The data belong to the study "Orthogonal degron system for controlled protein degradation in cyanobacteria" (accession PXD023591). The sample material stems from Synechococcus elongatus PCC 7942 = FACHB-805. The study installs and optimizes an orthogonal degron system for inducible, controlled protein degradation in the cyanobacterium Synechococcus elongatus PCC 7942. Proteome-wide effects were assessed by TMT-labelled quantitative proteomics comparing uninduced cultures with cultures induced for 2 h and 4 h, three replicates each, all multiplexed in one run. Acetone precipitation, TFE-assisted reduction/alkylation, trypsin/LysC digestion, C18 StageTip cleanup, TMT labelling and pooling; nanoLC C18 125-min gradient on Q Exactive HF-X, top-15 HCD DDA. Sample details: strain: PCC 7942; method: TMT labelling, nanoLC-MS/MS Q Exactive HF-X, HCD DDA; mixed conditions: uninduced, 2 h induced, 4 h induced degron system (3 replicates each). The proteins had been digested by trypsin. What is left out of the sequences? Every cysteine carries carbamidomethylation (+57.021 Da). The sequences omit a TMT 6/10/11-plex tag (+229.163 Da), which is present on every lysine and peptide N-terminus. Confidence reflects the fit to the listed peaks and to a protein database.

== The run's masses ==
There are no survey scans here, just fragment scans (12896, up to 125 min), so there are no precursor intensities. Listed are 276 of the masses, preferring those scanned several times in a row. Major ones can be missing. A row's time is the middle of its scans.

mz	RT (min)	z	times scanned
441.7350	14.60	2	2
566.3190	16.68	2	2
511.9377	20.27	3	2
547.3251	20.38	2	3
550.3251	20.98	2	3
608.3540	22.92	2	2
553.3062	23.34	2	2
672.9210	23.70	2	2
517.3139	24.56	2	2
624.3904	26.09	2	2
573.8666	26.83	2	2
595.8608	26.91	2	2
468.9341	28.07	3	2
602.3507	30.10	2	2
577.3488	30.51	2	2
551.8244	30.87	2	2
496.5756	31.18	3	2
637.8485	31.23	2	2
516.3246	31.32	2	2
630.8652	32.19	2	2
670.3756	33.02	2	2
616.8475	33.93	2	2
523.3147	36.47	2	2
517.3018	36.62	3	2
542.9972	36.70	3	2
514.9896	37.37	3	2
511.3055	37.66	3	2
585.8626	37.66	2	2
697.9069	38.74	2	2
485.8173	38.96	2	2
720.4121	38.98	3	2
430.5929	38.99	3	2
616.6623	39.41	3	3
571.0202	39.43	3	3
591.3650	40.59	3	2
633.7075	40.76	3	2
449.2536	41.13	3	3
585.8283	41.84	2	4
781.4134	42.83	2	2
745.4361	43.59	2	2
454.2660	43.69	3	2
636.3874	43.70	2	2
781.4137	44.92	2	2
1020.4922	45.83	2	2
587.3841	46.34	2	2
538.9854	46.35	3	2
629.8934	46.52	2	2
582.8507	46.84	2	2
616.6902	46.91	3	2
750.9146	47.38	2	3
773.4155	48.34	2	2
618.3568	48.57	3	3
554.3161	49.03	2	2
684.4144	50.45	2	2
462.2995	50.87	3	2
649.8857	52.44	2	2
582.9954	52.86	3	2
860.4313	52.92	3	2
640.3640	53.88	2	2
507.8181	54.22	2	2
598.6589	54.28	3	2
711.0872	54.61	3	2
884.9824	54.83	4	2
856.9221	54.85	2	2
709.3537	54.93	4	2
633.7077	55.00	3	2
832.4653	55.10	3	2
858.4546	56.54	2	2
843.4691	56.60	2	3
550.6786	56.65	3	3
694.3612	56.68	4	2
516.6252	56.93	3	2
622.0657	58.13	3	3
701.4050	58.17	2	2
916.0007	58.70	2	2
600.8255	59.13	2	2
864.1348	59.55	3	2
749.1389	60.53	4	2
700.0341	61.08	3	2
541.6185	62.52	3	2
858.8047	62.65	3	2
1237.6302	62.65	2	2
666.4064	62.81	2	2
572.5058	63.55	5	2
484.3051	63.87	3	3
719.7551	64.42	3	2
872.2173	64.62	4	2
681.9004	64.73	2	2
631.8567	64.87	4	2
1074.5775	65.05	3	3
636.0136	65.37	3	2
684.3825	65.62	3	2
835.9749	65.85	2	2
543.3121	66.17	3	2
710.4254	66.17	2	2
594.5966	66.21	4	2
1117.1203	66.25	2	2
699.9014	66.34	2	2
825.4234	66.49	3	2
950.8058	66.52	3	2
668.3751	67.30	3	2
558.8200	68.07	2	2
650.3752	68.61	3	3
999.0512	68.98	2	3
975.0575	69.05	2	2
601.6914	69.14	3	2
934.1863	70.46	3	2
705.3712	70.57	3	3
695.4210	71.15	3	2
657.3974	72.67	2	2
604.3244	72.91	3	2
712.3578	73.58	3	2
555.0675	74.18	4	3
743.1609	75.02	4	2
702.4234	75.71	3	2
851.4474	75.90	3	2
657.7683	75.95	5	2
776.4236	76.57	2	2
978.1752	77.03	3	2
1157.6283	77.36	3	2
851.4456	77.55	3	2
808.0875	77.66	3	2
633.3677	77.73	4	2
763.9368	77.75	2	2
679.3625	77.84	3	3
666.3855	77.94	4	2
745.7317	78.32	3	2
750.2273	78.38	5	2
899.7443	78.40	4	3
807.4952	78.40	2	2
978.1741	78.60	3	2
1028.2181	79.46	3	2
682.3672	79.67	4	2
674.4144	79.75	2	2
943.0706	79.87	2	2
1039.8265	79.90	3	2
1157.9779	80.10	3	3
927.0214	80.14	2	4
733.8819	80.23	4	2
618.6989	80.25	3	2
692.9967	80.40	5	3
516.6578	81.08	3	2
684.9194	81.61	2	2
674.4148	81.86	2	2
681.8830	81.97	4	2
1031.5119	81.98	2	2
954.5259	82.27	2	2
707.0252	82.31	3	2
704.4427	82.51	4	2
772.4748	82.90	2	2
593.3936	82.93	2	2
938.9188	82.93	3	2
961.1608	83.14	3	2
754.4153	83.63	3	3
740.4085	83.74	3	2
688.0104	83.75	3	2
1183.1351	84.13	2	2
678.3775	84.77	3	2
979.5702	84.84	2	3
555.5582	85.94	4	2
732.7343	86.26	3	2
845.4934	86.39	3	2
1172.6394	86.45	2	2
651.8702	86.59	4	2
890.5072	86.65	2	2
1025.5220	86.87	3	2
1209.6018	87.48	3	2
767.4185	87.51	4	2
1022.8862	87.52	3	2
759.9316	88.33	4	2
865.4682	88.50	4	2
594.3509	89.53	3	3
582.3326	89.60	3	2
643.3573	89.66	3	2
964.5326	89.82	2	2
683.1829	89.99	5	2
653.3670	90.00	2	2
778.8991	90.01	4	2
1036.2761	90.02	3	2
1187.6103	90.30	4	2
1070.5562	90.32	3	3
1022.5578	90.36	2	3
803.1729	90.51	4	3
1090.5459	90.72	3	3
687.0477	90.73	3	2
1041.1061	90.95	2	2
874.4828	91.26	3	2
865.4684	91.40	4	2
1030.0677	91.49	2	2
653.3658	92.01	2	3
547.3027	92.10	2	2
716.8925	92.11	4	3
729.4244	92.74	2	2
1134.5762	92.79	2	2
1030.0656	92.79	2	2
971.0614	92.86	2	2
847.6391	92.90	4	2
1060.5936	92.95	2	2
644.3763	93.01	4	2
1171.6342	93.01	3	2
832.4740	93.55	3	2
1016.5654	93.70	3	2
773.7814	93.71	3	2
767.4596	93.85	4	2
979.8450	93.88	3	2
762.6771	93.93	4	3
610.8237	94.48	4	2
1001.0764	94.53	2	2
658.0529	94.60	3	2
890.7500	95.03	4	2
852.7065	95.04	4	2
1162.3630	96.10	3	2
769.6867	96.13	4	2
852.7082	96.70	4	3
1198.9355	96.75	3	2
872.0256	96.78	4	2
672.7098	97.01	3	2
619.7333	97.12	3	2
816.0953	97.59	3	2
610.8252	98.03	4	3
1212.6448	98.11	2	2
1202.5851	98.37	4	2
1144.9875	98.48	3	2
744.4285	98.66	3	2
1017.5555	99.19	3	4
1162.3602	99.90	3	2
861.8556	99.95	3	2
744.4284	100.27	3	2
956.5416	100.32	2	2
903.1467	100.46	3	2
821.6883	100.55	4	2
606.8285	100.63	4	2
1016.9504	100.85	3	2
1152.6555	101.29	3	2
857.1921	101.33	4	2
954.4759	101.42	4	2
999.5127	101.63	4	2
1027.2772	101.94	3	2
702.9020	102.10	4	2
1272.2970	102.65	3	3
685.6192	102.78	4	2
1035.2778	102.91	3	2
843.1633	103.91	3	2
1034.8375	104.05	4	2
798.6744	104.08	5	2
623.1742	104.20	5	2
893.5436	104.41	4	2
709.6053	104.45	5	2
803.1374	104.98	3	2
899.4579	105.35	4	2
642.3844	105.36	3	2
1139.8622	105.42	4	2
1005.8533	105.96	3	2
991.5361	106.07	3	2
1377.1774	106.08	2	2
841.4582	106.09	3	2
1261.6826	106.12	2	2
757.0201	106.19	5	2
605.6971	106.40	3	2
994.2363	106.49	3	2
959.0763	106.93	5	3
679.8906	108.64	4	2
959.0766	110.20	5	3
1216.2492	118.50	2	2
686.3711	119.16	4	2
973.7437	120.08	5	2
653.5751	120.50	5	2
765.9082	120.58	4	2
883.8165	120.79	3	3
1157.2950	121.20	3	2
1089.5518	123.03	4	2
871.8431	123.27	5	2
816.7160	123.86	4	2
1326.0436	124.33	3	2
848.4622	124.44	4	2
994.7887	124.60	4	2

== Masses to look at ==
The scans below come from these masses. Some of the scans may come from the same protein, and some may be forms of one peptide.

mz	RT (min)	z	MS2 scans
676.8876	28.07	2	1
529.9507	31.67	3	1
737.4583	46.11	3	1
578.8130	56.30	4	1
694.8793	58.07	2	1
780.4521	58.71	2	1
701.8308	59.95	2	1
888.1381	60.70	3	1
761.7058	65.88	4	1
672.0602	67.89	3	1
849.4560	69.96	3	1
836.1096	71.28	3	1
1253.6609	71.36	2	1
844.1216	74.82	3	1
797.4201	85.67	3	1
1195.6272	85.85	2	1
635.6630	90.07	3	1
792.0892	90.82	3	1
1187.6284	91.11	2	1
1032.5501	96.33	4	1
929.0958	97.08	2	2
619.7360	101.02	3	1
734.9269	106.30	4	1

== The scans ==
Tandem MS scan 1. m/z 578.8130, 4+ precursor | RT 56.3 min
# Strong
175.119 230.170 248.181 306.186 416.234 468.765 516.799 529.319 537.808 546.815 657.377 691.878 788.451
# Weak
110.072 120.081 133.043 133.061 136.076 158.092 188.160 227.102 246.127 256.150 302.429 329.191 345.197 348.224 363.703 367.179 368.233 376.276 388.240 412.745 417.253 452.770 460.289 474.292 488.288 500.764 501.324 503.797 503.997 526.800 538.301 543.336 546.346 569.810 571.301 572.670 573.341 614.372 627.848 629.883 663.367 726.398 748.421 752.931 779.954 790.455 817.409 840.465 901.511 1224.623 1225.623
Peptide call: GELQCIGATTLDEYRK - 99%
From: ATPase (Synpcc7942_0260, Q31RM7)
Identified fragments:
y1 376.276
y3²⁺ 348.224
y4²⁺ 412.745
y6²⁺ 526.800
y8²⁺ 627.848
y9²⁺ 663.367
y10²⁺ 691.878
y11²⁺ 748.421
b2 416.234
b3 529.319
b4 657.377
b5 817.409
a2 388.240
a3 501.324
immonium C(cam) 133.043
immonium Y 136.076
intact tag 230.170

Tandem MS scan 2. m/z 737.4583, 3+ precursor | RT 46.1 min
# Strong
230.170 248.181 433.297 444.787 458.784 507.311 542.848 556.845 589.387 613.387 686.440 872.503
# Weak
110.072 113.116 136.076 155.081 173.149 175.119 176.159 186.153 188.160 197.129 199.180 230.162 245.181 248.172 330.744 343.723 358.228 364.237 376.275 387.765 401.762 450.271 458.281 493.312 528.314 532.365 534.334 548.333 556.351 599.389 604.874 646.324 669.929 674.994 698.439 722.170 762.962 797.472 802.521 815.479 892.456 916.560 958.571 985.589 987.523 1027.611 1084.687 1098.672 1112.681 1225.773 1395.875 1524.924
Peptide call: TKNNPVLIGEPGVGK - 99%
From: ATPase (Synpcc7942_0260, Q31RM7)
Identified fragments:
y1 376.275
y2 433.297
y3 532.365
y4 589.387
y5 686.440
y5²⁺ 343.723
y6 815.479
y7 872.503
y8 985.589
y9 1098.672
b3 802.521
b3²⁺ 401.762
b4 916.560
b4²⁺ 458.784
b5²⁺ 507.311
b6 1112.681
b6²⁺ 556.845
b7 1225.773
b7²⁺ 613.387
b8²⁺ 669.929
b9 1395.875
b9²⁺ 698.439
b10 1524.924
b10²⁺ 762.962
y6-H2O 797.472
b4-NH3²⁺ 450.271
b6-NH3²⁺ 548.333
b7-NH3²⁺ 604.874
a6 1084.687
internal PG 155.081
internal PV 197.129
intact tag 230.170

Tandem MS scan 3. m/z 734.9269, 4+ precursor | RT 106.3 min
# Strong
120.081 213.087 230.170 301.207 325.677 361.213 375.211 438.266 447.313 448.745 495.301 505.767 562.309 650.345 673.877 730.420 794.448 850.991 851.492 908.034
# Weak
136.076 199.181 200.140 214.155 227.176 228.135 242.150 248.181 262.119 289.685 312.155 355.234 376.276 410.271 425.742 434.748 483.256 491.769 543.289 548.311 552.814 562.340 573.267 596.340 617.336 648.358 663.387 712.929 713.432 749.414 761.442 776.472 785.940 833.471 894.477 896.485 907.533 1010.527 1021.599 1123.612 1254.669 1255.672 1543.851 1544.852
Peptide call: AHPDVFNLLLQLLEDGRLTDAK - 90%
From: ATPase (Synpcc7942_0260, Q31RM7)
Identified fragments:
y1 376.276
y2 447.313
y3 562.340
y4 663.387
y5 776.472
y7²⁺ 495.301
y8²⁺ 552.814
y9²⁺ 617.336
y10²⁺ 673.877
y11²⁺ 730.420
y12²⁺ 794.448
y13²⁺ 850.991
y14²⁺ 907.533
b1 301.207
b2 438.266
b4 650.345
b4²⁺ 325.677
b5 749.414
b5²⁺ 375.211
b6 896.485
b6²⁺ 448.745
b7 1010.527
b7²⁺ 505.767
b8 1123.612
b8²⁺ 562.309
y12-NH3²⁺ 785.940
a2 410.271
internal LL-CO 199.181
internal NL-CO 200.140
internal PD 213.087
internal LQ-CO 214.155
internal LL 227.176
internal NL 228.135
internal LQ 242.150
internal FN 262.119
internal PDV 312.155
internal LLQ 355.234
internal PDVFN 573.267
immonium F 120.081
intact tag 230.170
y13²⁺+i 851.492
y14²⁺+i 908.034

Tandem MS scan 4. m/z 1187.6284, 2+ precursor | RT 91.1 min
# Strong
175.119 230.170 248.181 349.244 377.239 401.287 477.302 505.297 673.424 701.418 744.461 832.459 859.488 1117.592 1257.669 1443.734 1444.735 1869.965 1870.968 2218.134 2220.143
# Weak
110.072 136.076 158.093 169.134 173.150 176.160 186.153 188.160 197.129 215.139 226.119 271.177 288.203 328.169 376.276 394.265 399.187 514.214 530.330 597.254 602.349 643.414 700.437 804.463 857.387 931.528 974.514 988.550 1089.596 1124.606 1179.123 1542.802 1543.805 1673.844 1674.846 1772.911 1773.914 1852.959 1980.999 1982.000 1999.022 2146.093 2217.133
Peptide call: FQPVMVGEPSVDDTIEILR - 99%
From: ATPase (Synpcc7942_0260, Q31RM7)
Identified fragments:
y1 175.119
y2 288.203
y3 401.287
y4 530.330
y5 643.414
y6 744.461
y7 859.488
y8 974.514
y11 1257.669
y13 1443.734
y14 1542.802
y15 1673.844
y16 1772.911
y17 1869.965
b1 377.239
b2 505.297
b3 602.349
b4 701.418
b5 832.459
b6 931.528
b7 988.550
b8 1117.592
y1-NH3 158.093
y2-NH3 271.177
y18-NH3 1980.999
a1 349.244
a2 477.302
a4 673.424
a5 804.463
a8 1089.596
p-NH3²⁺ 1179.123
internal PV-CO 169.134
internal PV 197.129
internal TI 215.139
internal QP 226.119
internal PVM 328.169
internal PSVD 399.187
internal PSVDD 514.214
intact tag 230.170
y13+i 1444.735
y14+i 1543.805
y15+i 1674.846
y16+i 1773.914
y17+i 1870.968
y18-NH3+i 1982.000

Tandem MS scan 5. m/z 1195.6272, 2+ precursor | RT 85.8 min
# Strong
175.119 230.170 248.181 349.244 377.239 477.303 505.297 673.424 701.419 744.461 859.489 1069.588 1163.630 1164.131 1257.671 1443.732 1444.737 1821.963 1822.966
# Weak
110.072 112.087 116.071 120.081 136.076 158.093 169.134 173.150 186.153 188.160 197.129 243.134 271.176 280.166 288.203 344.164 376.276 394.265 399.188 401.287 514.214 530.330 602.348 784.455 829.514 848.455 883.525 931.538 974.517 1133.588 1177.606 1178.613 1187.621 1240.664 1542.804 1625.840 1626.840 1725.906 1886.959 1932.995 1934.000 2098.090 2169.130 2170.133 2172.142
Against scan 4, the neutral mass is about 16.00 Da heavier. The peaks in common include scan 4's y3, y4, y6, y7, y8, y11, y13 and y14. Shifted by that mass: that scan's b5 to 848.455, b8 to 1133.588.
Peptide call: FQPVM(+15.99)VGEPSVDDTIEILR - 99%
From: ATPase (Synpcc7942_0260, Q31RM7)
Identified fragments:
y1 175.119
y2 288.203
y3 401.287
y4 530.330
y6 744.461
y7 859.489
y8 974.517
y11 1257.671
y13 1443.732
y14 1542.804
b1 377.239
b2 505.297
b3 602.348
b4 701.419
b5 848.455
b8 1133.588
y1-NH3 158.093
y2-NH3 271.176
y15-CH4SO 1625.840
y17-CH4SO 1821.963
b5-CH4SO 784.455
b6-CH4SO 883.525
b8-CH4SO 1069.588
a1 349.244
a2 477.303
a4 673.424
p-CH4SO²⁺ 1163.630
internal PV-CO 169.134
internal PV 197.129
internal IE 243.134
internal PVM(+15.99) 344.164
internal PSVD 399.188
internal PSVDD 514.214
immonium R-NH3 112.087
immonium F 120.081
intact tag 230.170
y13+i 1444.737
y15-CH4SO+i 1626.840
y17-CH4SO+i 1822.966

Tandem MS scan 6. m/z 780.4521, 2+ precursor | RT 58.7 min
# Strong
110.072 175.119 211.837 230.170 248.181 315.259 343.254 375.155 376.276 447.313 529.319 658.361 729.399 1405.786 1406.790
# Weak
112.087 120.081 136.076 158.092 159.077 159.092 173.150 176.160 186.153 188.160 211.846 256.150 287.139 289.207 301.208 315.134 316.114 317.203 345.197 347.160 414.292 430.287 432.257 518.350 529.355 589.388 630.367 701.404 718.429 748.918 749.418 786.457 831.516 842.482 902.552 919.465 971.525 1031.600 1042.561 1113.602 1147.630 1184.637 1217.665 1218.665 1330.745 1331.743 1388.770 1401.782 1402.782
Peptide call: IADEALEAAAK - 99%
From: ATPase (Synpcc7942_0260, Q31RM7)
Identified fragments:
y1 376.276
y2 447.313
y3 518.350
y4 589.388
y5 718.429
y6 831.516
y7 902.552
y8 1031.600
y10 1217.665
b1 343.254
b2 414.292
b3 529.319
b4 658.361
b5 729.399
b6 842.482
b7 971.525
b8 1042.561
b9 1113.602
b10 1184.637
y2-NH3 430.287
y5-NH3 701.404
a1 315.259
a4 630.367
internal ADE 316.114
intact tag 230.170
y10+i 1218.665

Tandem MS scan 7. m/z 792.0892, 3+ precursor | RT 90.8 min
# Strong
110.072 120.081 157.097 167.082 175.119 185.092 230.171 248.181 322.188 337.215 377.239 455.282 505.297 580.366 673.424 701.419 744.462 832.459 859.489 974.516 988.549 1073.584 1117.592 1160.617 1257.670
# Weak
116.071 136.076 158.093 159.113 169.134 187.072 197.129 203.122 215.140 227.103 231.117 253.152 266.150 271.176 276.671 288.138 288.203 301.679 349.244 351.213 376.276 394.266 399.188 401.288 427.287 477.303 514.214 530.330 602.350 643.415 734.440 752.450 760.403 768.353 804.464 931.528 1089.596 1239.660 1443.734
Same neutral mass as scan 4, at another charge and at about the same time. Shared peaks include that scan's y3, y4, y5, y6, y7, y8, y11 and y13.
Peptide call: FQPVMVGEPSVDDTIEILR - 99%
From: ATPase (Synpcc7942_0260, Q31RM7)
Identified fragments:
y1 175.119
y2 288.203
y3 401.288
y4 530.330
y5 643.415
y6 744.462
y7 859.489
y8 974.516
y9 1073.584
y10 1160.617
y11 1257.670
y13 1443.734
b1 377.239
b2 505.297
b3 602.350
b4 701.419
b5 832.459
b6 931.528
b7 988.549
b8 1117.592
y1-NH3 158.093
y2-NH3 271.176
y11-H2O 1239.660
a1 349.244
a2 477.303
a4 673.424
a5 804.464
a8 1089.596
internal VG 157.097
internal PS-H2O 167.082
internal PV-CO 169.134
internal PS 185.092
internal GE 187.072
internal PV 197.129
internal VM-CO 203.122
internal TI 215.140
internal EP 227.103
internal VM 231.117
internal MVG 288.138
internal PSVD 399.188
internal PSVDD 514.214
immonium F 120.081
intact tag 230.171

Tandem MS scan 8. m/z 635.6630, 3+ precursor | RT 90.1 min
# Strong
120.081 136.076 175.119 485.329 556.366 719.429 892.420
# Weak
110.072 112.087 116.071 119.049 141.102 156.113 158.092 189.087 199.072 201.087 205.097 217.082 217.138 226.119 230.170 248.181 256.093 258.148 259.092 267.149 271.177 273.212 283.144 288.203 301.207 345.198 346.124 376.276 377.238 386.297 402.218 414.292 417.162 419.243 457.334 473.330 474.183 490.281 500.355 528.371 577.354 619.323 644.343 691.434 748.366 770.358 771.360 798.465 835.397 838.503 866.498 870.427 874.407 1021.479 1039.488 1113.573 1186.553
Peptide call: ALAAYFFGSEEAMIR - 99%
From: ATPase (Synpcc7942_0260, Q31RM7)
Identified fragments:
y1 175.119
y2 288.203
y3 419.243
y4 490.281
y5 619.323
y6 748.366
y7 835.397
y8 892.420
y9 1039.488
y10 1186.553
b1 301.207
b2 414.292
b3 485.329
b4 556.366
b5 719.429
b6 866.498
y1-NH3 158.092
y2-NH3 271.177
y3-NH3 402.218
y8-H2O 874.407
y9-H2O 1021.479
a1 273.212
a2 386.297
a3 457.334
a4 528.371
a5 691.434
a6 838.503
internal SE-CO 189.087
internal SE-H2O 199.072
internal EA 201.087
internal FG 205.097
internal SE 217.082
internal EE 259.092
internal SEE 346.124
internal SEEA 417.162
immonium R-NH3 112.087
immonium F 120.081
immonium Y 136.076
intact tag 230.170

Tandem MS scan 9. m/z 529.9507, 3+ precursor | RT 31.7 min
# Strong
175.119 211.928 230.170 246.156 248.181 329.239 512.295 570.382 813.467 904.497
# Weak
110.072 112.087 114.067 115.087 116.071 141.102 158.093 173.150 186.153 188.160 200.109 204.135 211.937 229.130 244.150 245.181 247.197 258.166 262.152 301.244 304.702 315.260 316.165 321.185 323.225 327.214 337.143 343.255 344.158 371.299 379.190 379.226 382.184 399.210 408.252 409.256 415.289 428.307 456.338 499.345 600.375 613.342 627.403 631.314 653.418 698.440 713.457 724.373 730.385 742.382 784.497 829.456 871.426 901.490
Peptide call: LLNM(+15.99)EETLHSR - 99%
From: ATPase (Synpcc7942_0260, Q31RM7)
Identified fragments:
y1 175.119
y2 262.152
y3 399.210
y3²⁺ 200.109
y4 512.295
y5 613.342
y6 742.382
y7 871.426
b1 343.255
b2 456.338
b3 570.382
y1-NH3 158.093
y3-NH3 382.184
y6-H2O 724.373
b4-CH4SO 653.418
a1 315.260
immonium H 110.072
immonium R-NH3 112.087
intact tag 230.170
Probably mixed in: VVAQADAR, 2+, precursor 529.81. Ions: y2 246.156, b2 428.307, b3 499.345, b4 627.403, y6 631.314, b5 698.440, y7 730.385, b6 813.467

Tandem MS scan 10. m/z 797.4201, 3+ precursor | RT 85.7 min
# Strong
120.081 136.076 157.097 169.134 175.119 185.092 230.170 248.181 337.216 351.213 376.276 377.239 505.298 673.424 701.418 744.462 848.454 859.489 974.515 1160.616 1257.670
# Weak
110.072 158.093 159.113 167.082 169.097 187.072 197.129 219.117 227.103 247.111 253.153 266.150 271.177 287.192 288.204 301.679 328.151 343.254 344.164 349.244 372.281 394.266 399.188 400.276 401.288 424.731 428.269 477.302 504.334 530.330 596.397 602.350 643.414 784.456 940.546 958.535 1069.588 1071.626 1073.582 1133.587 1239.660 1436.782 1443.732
Same neutral mass as scan 5, in a different charge state and at about the same time. The peaks in common include scan 5's y2, y3, y4, y6, y7, y8, y11 and y13.
Peptide call: FQPVM(+15.99)VGEPSVDDTIEILR - 99%
From: ATPase (Synpcc7942_0260, Q31RM7)
Identified fragments:
y1 175.119
y2 288.204
y3 401.288
y4 530.330
y5 643.414
y6 744.462
y7 859.489
y8 974.515
y9 1073.582
y10 1160.616
y11 1257.670
y13 1443.732
b1 377.239
b2 505.298
b3 602.350
b4 701.418
b5 848.454
b8 1133.587
y1-NH3 158.093
y2-NH3 271.177
y11-H2O 1239.660
b5-CH4SO 784.456
b7-CH4SO 940.546
b8-CH4SO 1069.588
a1 349.244
a2 477.302
a4 673.424
internal VG 157.097
internal PS-H2O 167.082
internal PV-CO 169.134
internal PS 185.092
internal GE 187.072
internal PV 197.129
internal VM(+15.99)-CO 219.117
internal EP 227.103
internal VM(+15.99) 247.111
internal PVM(+15.99) 344.164
internal PSVD 399.188
immonium F 120.081
intact tag 230.170

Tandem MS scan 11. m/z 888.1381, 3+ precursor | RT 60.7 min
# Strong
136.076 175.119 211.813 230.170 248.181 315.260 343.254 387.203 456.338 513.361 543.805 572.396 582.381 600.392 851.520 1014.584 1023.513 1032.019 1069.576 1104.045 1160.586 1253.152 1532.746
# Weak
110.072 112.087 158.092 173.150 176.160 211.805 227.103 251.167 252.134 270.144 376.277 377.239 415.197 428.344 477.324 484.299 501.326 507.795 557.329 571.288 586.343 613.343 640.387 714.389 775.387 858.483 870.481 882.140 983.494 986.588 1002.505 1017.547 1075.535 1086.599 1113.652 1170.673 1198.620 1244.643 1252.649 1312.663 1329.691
Peptide call: LIGSPPGYVGYNEGGQLTEAVRR - 99%
From: ATPase (Synpcc7942_0260, Q31RM7)
Identified fragments:
y1 175.119
y4 501.326
y4²⁺ 251.167
y10 1086.599
y10²⁺ 543.805
y12 1329.691
y14²⁺ 775.387
y18²⁺ 983.494
y19²⁺ 1032.019
y20²⁺ 1075.535
y21²⁺ 1104.045
y22²⁺ 1160.586
b1 343.254
b2 456.338
b3 513.361
b4 600.392
b7 851.520
b8 1014.584
b9 1113.652
b10 1170.673
y1-NH3 158.092
y4-NH3 484.299
y5-NH3 613.343
y6-NH3 714.389
y10-NH3 1069.576
y11-NH3 1198.620
y12-NH3 1312.663
y14-NH3 1532.746
y19-NH3²⁺ 1023.513
b4-H2O 582.381
a1 315.260
a2 428.344
a4 572.396
a8 986.588
p-H2O³⁺ 882.140
internal PPG 252.134
internal PPGY 415.197
internal PPGYVG 571.288
immonium R-NH3 112.087
immonium Y 136.076
intact tag 230.170

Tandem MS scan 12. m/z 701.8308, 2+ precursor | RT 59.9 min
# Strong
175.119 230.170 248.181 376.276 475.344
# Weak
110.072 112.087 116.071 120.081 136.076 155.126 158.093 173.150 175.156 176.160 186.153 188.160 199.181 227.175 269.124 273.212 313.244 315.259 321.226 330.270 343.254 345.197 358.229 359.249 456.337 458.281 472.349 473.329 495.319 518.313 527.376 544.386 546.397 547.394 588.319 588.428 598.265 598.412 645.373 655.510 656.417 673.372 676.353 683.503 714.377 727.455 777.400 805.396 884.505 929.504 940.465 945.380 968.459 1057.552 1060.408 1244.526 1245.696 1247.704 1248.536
Peptide call: LDMSEYMER - 90%
From: ATPase (Synpcc7942_0260, Q31RM7)
Identified fragments:
y1 175.119
y4 598.265
y7 945.380
y8 1060.408
b1 343.254
b2 458.281
b4 676.353
b5 805.396
b6 968.459
y1-NH3 158.093
a1 315.259
a5 777.400
a6 940.465
immonium R-NH3 112.087
immonium Y 136.076
intact tag 230.170

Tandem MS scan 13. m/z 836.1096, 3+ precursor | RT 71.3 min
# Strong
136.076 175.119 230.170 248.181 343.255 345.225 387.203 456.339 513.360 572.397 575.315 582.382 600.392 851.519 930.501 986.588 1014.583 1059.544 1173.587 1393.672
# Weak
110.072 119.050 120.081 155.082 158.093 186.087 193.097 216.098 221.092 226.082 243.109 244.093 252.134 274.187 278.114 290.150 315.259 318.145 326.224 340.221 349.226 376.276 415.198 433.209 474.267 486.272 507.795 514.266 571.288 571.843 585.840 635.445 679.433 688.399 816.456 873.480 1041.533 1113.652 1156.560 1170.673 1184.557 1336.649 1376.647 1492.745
Relative to scan 11, this peptide measures about 156.09 Da lighter. The peaks in common include that scan's b2, b3, b4, b7, b8, b9, b10 and y1. Moved by the same mass: that scan's y10 to 930.501 (y9 here), y12 to 1173.587 (y11 here).
Peptide call: LIGSPPGYVGYNEGGQLTEAVR - 99%
From: ATPase (Synpcc7942_0260, Q31RM7)
Identified fragments:
y1 175.119
y2 274.187
y3 345.225
y4 474.267
y5 575.315
y6 688.399
y7 816.456
y8 873.480
y9 930.501
y10 1059.544
y11 1173.587
y12 1336.649
y13 1393.672
y14 1492.745
b1 343.255
b2 456.339
b3 513.360
b4 600.392
b7 851.519
b8 1014.583
b9 1113.652
b10 1170.673
y1-NH3 158.093
y10-H2O 1041.533
y11-NH3 1156.560
y13-NH3 1376.647
b4-H2O 582.382
b5-H2O 679.433
a1 315.259
a4 572.397
a8 986.588
internal PG 155.082
internal GQ 186.087
internal GY-CO 193.097
internal NE-CO 216.098
internal GY 221.092
internal NE-H2O 226.082
internal GGQ 243.109
internal NE 244.093
internal PPG 252.134
internal YN 278.114
internal PGY 318.145
internal PPGY 415.198
internal PPGYV 514.266
internal PPGYVG 571.288
immonium Y 136.076
intact tag 230.170

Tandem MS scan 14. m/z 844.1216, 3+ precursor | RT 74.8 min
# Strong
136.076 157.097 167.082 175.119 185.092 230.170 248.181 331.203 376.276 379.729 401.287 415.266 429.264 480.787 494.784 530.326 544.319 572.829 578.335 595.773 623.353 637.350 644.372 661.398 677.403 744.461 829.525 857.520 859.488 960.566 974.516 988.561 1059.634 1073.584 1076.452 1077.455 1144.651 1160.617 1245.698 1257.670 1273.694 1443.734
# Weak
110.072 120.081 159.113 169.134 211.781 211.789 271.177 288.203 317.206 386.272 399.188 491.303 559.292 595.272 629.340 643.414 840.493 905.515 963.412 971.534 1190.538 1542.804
Compared with scan 7, the neutral mass is about 156.10 Da heavier. Shared peaks include that scan's y5, y6, y7, y8, y9, y10, y11 and y13. Shifted by that mass: that scan's b2 to 661.398 (b3 here), b4 to 857.520 (b5 here), b5 to 988.561 (b6 here), b7 to 1144.651 (b8 here), b8 to 1273.694 (b9 here).
Peptide call: RFQPVMVGEPSVDDTIEILR - 99%
From: ATPase (Synpcc7942_0260, Q31RM7)
Identified fragments:
y1 175.119
y2 288.203
y3 401.287
y4 530.326
y5 643.414
y6 744.461
y7 859.488
y8 974.516
y9 1073.584
y10 1160.617
y11 1257.670
y11²⁺ 629.340
y13 1443.734
y14 1542.804
b1 386.272
b3 661.398
b3²⁺ 331.203
b4²⁺ 379.729
b5 857.520
b5²⁺ 429.264
b6 988.561
b6²⁺ 494.784
b7²⁺ 544.319
b8 1144.651
b8²⁺ 572.829
b9 1273.694
b9²⁺ 637.350
y2-NH3 271.177
b3-NH3 644.372
b5-NH3 840.493
b6-NH3 971.534
a5 829.525
a6 960.566
a9 1245.698
internal VG 157.097
internal PS-H2O 167.082
internal PS 185.092
internal PSVD 399.188
immonium F 120.081
intact tag 230.170
Probably mixed in: AEECNENLYASIDLVSDK, 3+, precursor 843.43. Ions: y1 376.276, y2 491.303, b3 559.292, y3 578.335, y4 677.403, y6 905.515, b7 1076.452

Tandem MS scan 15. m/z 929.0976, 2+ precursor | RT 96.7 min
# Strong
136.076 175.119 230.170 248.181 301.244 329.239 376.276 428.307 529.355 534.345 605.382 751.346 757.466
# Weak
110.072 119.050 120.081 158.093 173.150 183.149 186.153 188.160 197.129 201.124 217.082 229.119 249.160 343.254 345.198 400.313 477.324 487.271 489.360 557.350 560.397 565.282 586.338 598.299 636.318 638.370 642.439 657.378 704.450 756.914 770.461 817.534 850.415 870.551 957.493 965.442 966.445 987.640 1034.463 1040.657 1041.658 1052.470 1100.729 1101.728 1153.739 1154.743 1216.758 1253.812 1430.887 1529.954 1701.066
Peptide call: VVTLDIGLLVAGTK - 99%
From: ATPase (Synpcc7942_0260, Q31RM7)
Identified fragments:
y1 376.276
y2 477.324
y3 534.345
y4 605.382
y5 704.450
y6 817.534
y8 987.640
y9 1100.729
b1 329.239
b2 428.307
b3 529.355
b4 642.439
b5 757.466
b6 870.551
b8 1040.657
b9 1153.739
a1 301.244
a2 400.313
intact tag 230.170
b8+i 1041.658
y9+i 1101.728
b9+i 1154.743

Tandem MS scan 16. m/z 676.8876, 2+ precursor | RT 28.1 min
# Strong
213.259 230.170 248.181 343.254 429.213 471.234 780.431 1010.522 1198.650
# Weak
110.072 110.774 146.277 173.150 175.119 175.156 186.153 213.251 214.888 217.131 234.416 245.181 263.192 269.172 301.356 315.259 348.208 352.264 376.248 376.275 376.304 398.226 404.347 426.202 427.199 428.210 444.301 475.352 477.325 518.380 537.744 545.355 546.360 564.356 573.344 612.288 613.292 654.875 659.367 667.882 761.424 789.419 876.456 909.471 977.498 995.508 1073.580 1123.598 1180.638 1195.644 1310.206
Peptide call: LTESESTK - 99%
From: ATPase (Synpcc7942_0260, Q31RM7)
Identified fragments:
y1 376.275
y2 477.325
y3 564.356
y5 780.431
y6 909.471
y7 1010.522
b1 343.254
b2 444.301
b3 573.344
b5 789.419
b6 876.456
b7 977.498
a1 315.259
a3 545.355
a5 761.424
p-H2O²⁺ 667.882
intact tag 230.170

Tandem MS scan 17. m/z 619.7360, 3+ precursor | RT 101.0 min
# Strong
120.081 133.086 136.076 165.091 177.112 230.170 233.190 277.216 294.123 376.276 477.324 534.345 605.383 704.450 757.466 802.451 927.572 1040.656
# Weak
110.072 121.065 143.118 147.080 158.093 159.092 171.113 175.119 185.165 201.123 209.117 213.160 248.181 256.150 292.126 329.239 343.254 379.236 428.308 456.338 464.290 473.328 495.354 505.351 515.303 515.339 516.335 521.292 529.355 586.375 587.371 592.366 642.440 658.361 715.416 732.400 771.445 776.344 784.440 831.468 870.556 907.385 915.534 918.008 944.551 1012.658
The same neutral mass as scan 15, at another charge, but 4 min later. Shared peaks include scan 15's b5, b6, b8, y1, y2, y3, y4 and y5.
Peptide call: VVTLDIGLLVAGTK - 99%
From: ATPase (Synpcc7942_0260, Q31RM7)
Identified fragments:
y1 376.276
y2 477.324
y3 534.345
y4 605.383
y5 704.450
b1 329.239
b2 428.308
b3 529.355
b4 642.440
b5 757.466
b6 870.556
b7 927.572
b8 1040.656
y3-H2O 516.335
y4-H2O 587.371
a8 1012.658
internal IG-CO 143.118
internal IG 171.113
internal LV-CO 185.165
internal VT 201.123
internal LV 213.160
intact tag 230.170
Probably mixed in: LTAAESLLVNGSISVR, 3+, precursor 620.37. Ions: y1 175.119, b3 515.339, b4 586.375, b5 715.416, y7 732.400, b6 802.451, y8 831.468, b7 915.534, y9 944.551

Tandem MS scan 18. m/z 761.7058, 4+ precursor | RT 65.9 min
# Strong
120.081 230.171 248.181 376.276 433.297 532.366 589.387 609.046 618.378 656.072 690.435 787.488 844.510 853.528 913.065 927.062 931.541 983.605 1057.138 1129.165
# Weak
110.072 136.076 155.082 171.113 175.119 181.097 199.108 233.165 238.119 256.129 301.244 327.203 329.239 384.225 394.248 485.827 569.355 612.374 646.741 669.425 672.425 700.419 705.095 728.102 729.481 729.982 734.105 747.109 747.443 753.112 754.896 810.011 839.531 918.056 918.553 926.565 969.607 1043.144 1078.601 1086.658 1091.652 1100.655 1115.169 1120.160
Peptide call: VGLKNPNRPIASFIFSGPTGVGK - 99%
From: ATPase (Synpcc7942_0260, Q31RM7)
Identified fragments:
y1 376.276
y2 433.297
y3 532.366
y4 589.387
y5 690.435
y6 787.488
y6²⁺ 394.248
y7 844.510
y8 931.541
y9 1078.601
b1 329.239
b5²⁺ 485.827
b8²⁺ 669.425
b11²⁺ 810.011
b12²⁺ 853.528
b12³⁺ 569.355
b13²⁺ 927.062
b13³⁺ 618.378
b14²⁺ 983.605
b14³⁺ 656.072
b15²⁺ 1057.138
b15³⁺ 705.095
b16²⁺ 1100.655
b16³⁺ 734.105
b17²⁺ 1129.165
b17³⁺ 753.112
y5-H2O 672.425
b13-H2O²⁺ 918.056
b13-NH3²⁺ 918.553
b16-H2O²⁺ 1091.652
b17-H2O²⁺ 1120.160
a1 301.244
internal GP 155.082
internal GL 171.113
internal PT-H2O 181.097
internal PT 199.108
internal GPT-H2O 238.119
internal GPT 256.129
immonium F 120.081
intact tag 230.171

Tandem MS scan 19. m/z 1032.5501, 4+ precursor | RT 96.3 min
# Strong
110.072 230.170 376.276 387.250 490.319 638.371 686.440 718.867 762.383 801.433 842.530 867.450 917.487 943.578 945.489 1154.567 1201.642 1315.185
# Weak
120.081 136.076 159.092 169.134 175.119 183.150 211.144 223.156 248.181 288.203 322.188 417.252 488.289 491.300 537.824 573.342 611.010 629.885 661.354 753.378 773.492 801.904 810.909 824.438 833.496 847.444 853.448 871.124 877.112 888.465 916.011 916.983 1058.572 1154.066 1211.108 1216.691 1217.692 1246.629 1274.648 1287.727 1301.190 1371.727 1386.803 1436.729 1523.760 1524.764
Peptide call: KADGTSSTDDSPIVTEEDIAHIVASWTGVPVNK - 99%
From: ATPase (Synpcc7942_0260, Q31RM7)
Identified fragments:
y1 376.276
y2 490.319
y4 686.440
y6 842.530
y7 943.578
y9 1216.691
y10 1287.727
y11 1386.803
b3 773.492
b3²⁺ 387.250
b9²⁺ 661.354
b10 1436.729
b10²⁺ 718.867
b11 1523.760
b11²⁺ 762.383
b12²⁺ 810.909
b13²⁺ 867.450
b14²⁺ 916.983
b18²⁺ 1154.066
b11-H2O²⁺ 753.378
b12-H2O²⁺ 801.904
internal PI-CO 183.150
internal PI 211.144
internal IAH 322.188
immonium H 110.072
immonium W 159.092
intact tag 230.170
b14²⁺+i 917.487
b18²⁺+i 1154.567
y9+i 1217.692
b11+i 1524.764

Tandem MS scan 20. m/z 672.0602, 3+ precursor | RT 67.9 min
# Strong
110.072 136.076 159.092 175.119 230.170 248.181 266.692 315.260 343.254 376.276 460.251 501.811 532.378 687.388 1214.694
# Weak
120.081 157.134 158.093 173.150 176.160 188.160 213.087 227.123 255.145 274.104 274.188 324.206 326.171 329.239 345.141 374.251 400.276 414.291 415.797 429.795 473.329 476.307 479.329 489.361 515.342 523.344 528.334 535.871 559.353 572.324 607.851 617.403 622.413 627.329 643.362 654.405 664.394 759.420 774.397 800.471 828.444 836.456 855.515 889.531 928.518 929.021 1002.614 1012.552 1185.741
Peptide call: IATGDIPDILEDKR - 99%
From: ATPase (Synpcc7942_0260, Q31RM7)
Identified fragments:
y1 175.119
y2 532.378
y2²⁺ 266.692
y3²⁺ 324.206
y5 889.531
y6 1002.614
y6²⁺ 501.811
y8 1214.694
y8²⁺ 607.851
y9²⁺ 664.394
y13²⁺ 836.456
b1 343.254
b2 414.291
b3 515.342
b5 687.388
b6 800.471
b8 1012.552
y1-NH3 158.093
y4-NH3 759.420
a1 315.260
internal PD 213.087
internal TGD 274.104
internal DIP 326.171
internal ATGD 345.141
intact tag 230.170

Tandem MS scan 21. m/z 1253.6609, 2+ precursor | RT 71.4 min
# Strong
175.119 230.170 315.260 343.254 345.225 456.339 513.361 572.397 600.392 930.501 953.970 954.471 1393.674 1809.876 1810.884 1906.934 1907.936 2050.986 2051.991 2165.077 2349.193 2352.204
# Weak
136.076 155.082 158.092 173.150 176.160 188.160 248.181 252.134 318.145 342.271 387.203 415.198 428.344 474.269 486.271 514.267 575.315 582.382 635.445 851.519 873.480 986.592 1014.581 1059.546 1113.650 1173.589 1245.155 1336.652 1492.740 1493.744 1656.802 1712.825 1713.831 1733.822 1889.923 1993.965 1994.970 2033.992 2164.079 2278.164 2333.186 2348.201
The same neutral mass as scan 13, at another charge and at about the same time. Shared peaks include scan 13's y5, y8, y9, y10, y11, y12, y13 and y14.
Peptide call: LIGSPPGYVGYNEGGQLTEAVR - 99%
From: ATPase (Synpcc7942_0260, Q31RM7)
Identified fragments:
y1 175.119
y3 345.225
y4 474.269
y5 575.315
y8 873.480
y9 930.501
y10 1059.546
y11 1173.589
y12 1336.652
y13 1393.674
y14 1492.740
y16 1712.825
y17 1809.876
y18 1906.934
y18²⁺ 953.970
y19 1993.965
y20 2050.986
y21 2164.079
b1 343.254
b2 456.339
b3 513.361
b4 600.392
b7 851.519
b8 1014.581
b9 1113.650
y1-NH3 158.092
b4-H2O 582.382
a1 315.260
a2 428.344
a4 572.397
a8 986.592
p-NH3²⁺ 1245.155
internal PG 155.082
internal PPG 252.134
internal PGY 318.145
internal PPGY 415.198
internal PPGYV 514.267
immonium Y 136.076
intact tag 230.170
y14+i 1493.744
y16+i 1713.831
y17+i 1810.884
y18+i 1907.936
y19+i 1994.970

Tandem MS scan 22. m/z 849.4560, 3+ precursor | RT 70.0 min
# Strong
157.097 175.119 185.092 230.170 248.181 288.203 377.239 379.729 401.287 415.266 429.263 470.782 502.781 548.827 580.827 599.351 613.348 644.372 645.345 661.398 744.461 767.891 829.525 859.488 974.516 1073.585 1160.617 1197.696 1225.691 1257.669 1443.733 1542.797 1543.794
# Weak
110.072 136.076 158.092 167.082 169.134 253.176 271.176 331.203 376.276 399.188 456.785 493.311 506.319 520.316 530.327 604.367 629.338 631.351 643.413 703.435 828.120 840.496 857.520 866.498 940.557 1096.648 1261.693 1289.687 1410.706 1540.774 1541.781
Against scan 14, this peptide measures about 16.00 Da heavier. Shared peaks include scan 14's y7, y8, y9, y10, y11, y11²⁺, y13 and y14. Moved by the same mass, divided by the ion's charge: scan 14's b6²⁺ to 502.781, b8²⁺ to 580.827, b9 to 1289.687, b9²⁺ to 645.345.
Peptide call: RFQPVM(+15.99)VGEPSVDDTIEILR - 99%
From: ATPase (Synpcc7942_0260, Q31RM7)
Identified fragments:
y1 175.119
y2 288.203
y3 401.287
y4 530.327
y5 643.413
y6 744.461
y7 859.488
y8 974.516
y9 1073.585
y10 1160.617
y11 1257.669
y11²⁺ 629.338
y13 1443.733
y14 1542.797
b3 661.398
b3²⁺ 331.203
b4²⁺ 379.729
b5 857.520
b5²⁺ 429.263
b6²⁺ 502.781
b8²⁺ 580.827
b9 1289.687
b9²⁺ 645.345
y1-NH3 158.092
y2-NH3 271.176
b3-NH3 644.372
b5-NH3 840.496
b6-CH4SO 940.557
b8-CH4SO 1096.648
b9-CH4SO 1225.691
a5 829.525
a9 1261.693
p-CH4SO³⁺ 828.120
internal VG 157.097
internal PS-H2O 167.082
internal PS 185.092
internal PSVD 399.188
intact tag 230.170
y14+i 1543.794

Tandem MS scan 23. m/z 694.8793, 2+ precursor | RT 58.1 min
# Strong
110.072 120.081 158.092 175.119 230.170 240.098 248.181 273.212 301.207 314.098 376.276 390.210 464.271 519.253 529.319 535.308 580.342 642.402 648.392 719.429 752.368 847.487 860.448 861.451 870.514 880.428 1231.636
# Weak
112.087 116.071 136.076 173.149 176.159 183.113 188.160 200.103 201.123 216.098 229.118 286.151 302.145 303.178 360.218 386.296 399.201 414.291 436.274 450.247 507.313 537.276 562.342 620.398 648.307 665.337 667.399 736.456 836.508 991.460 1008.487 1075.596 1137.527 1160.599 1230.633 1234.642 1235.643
Peptide call: AIDLIDEAGSR - 99%
From: ATPase (Synpcc7942_0260, Q31RM7)
Identified fragments:
y1 175.119
y4 390.210
y5 519.253
y8 860.448
b1 301.207
b2 414.291
b3 529.319
b4 642.402
b6 870.514
y1-NH3 158.092
y3-NH3 302.145
a1 273.212
a2 386.296
internal AGS 216.098
immonium R-NH3 112.087
intact tag 230.170
y8+i 861.451

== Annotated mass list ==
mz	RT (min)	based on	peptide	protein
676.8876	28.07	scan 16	LTESESTK	ATPase (Q31RM7)
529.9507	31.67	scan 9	LLNM(+15.99)EETLHSR	ATPase (Q31RM7)
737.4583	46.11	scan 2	TKNNPVLIGEPGVGK	ATPase (Q31RM7)
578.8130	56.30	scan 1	GELQCIGATTLDEYRK	ATPase (Q31RM7)
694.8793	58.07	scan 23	AIDLIDEAGSR	ATPase (Q31RM7)
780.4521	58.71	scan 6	IADEALEAAAK	ATPase (Q31RM7)
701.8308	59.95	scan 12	LDMSEYMER	ATPase (Q31RM7)
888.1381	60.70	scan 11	LIGSPPGYVGYNEGGQLTEAVRR	ATPase (Q31RM7)
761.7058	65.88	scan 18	VGLKNPNRPIASFIFSGPTGVGK	ATPase (Q31RM7)
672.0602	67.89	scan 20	IATGDIPDILEDKR	ATPase (Q31RM7)
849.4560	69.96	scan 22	RFQPVM(+15.99)VGEPSVDDTIEILR	ATPase (Q31RM7)
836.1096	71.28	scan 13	LIGSPPGYVGYNEGGQLTEAVR	ATPase (Q31RM7)
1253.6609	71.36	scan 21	LIGSPPGYVGYNEGGQLTEAVR	ATPase (Q31RM7)
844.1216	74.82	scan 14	RFQPVMVGEPSVDDTIEILR	ATPase (Q31RM7)
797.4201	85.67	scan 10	FQPVM(+15.99)VGEPSVDDTIEILR	ATPase (Q31RM7)
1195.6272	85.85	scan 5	FQPVM(+15.99)VGEPSVDDTIEILR	ATPase (Q31RM7)
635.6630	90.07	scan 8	ALAAYFFGSEEAMIR	ATPase (Q31RM7)
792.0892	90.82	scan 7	FQPVMVGEPSVDDTIEILR	ATPase (Q31RM7)
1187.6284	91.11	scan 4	FQPVMVGEPSVDDTIEILR	ATPase (Q31RM7)
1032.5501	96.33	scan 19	KADGTSSTDDSPIVTEEDIAHIVASWTGVPVNK	ATPase (Q31RM7)
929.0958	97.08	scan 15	VVTLDIGLLVAGTK	ATPase (Q31RM7)
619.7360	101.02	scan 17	VVTLDIGLLVAGTK	ATPase (Q31RM7)
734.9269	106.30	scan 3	AHPDVFNLLLQLLEDGRLTDAK	ATPase (Q31RM7)

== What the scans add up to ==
- Scans 1, 2, 3, 4, 5, 6, 7, 8, 9, 10, 11, 12, 13, 14, 15, 16, 17, 18, 19, 20, 21, 22 and 23: 17 peptides of ATPase (Synpcc7942_0260, Q31RM7). These scans cover residues 199-213, 224-251, 306-321, 332-351, 365-375, 390-400, 460-511, 531-553, 559-582, 588-610 and 624-645 of its 824 residues.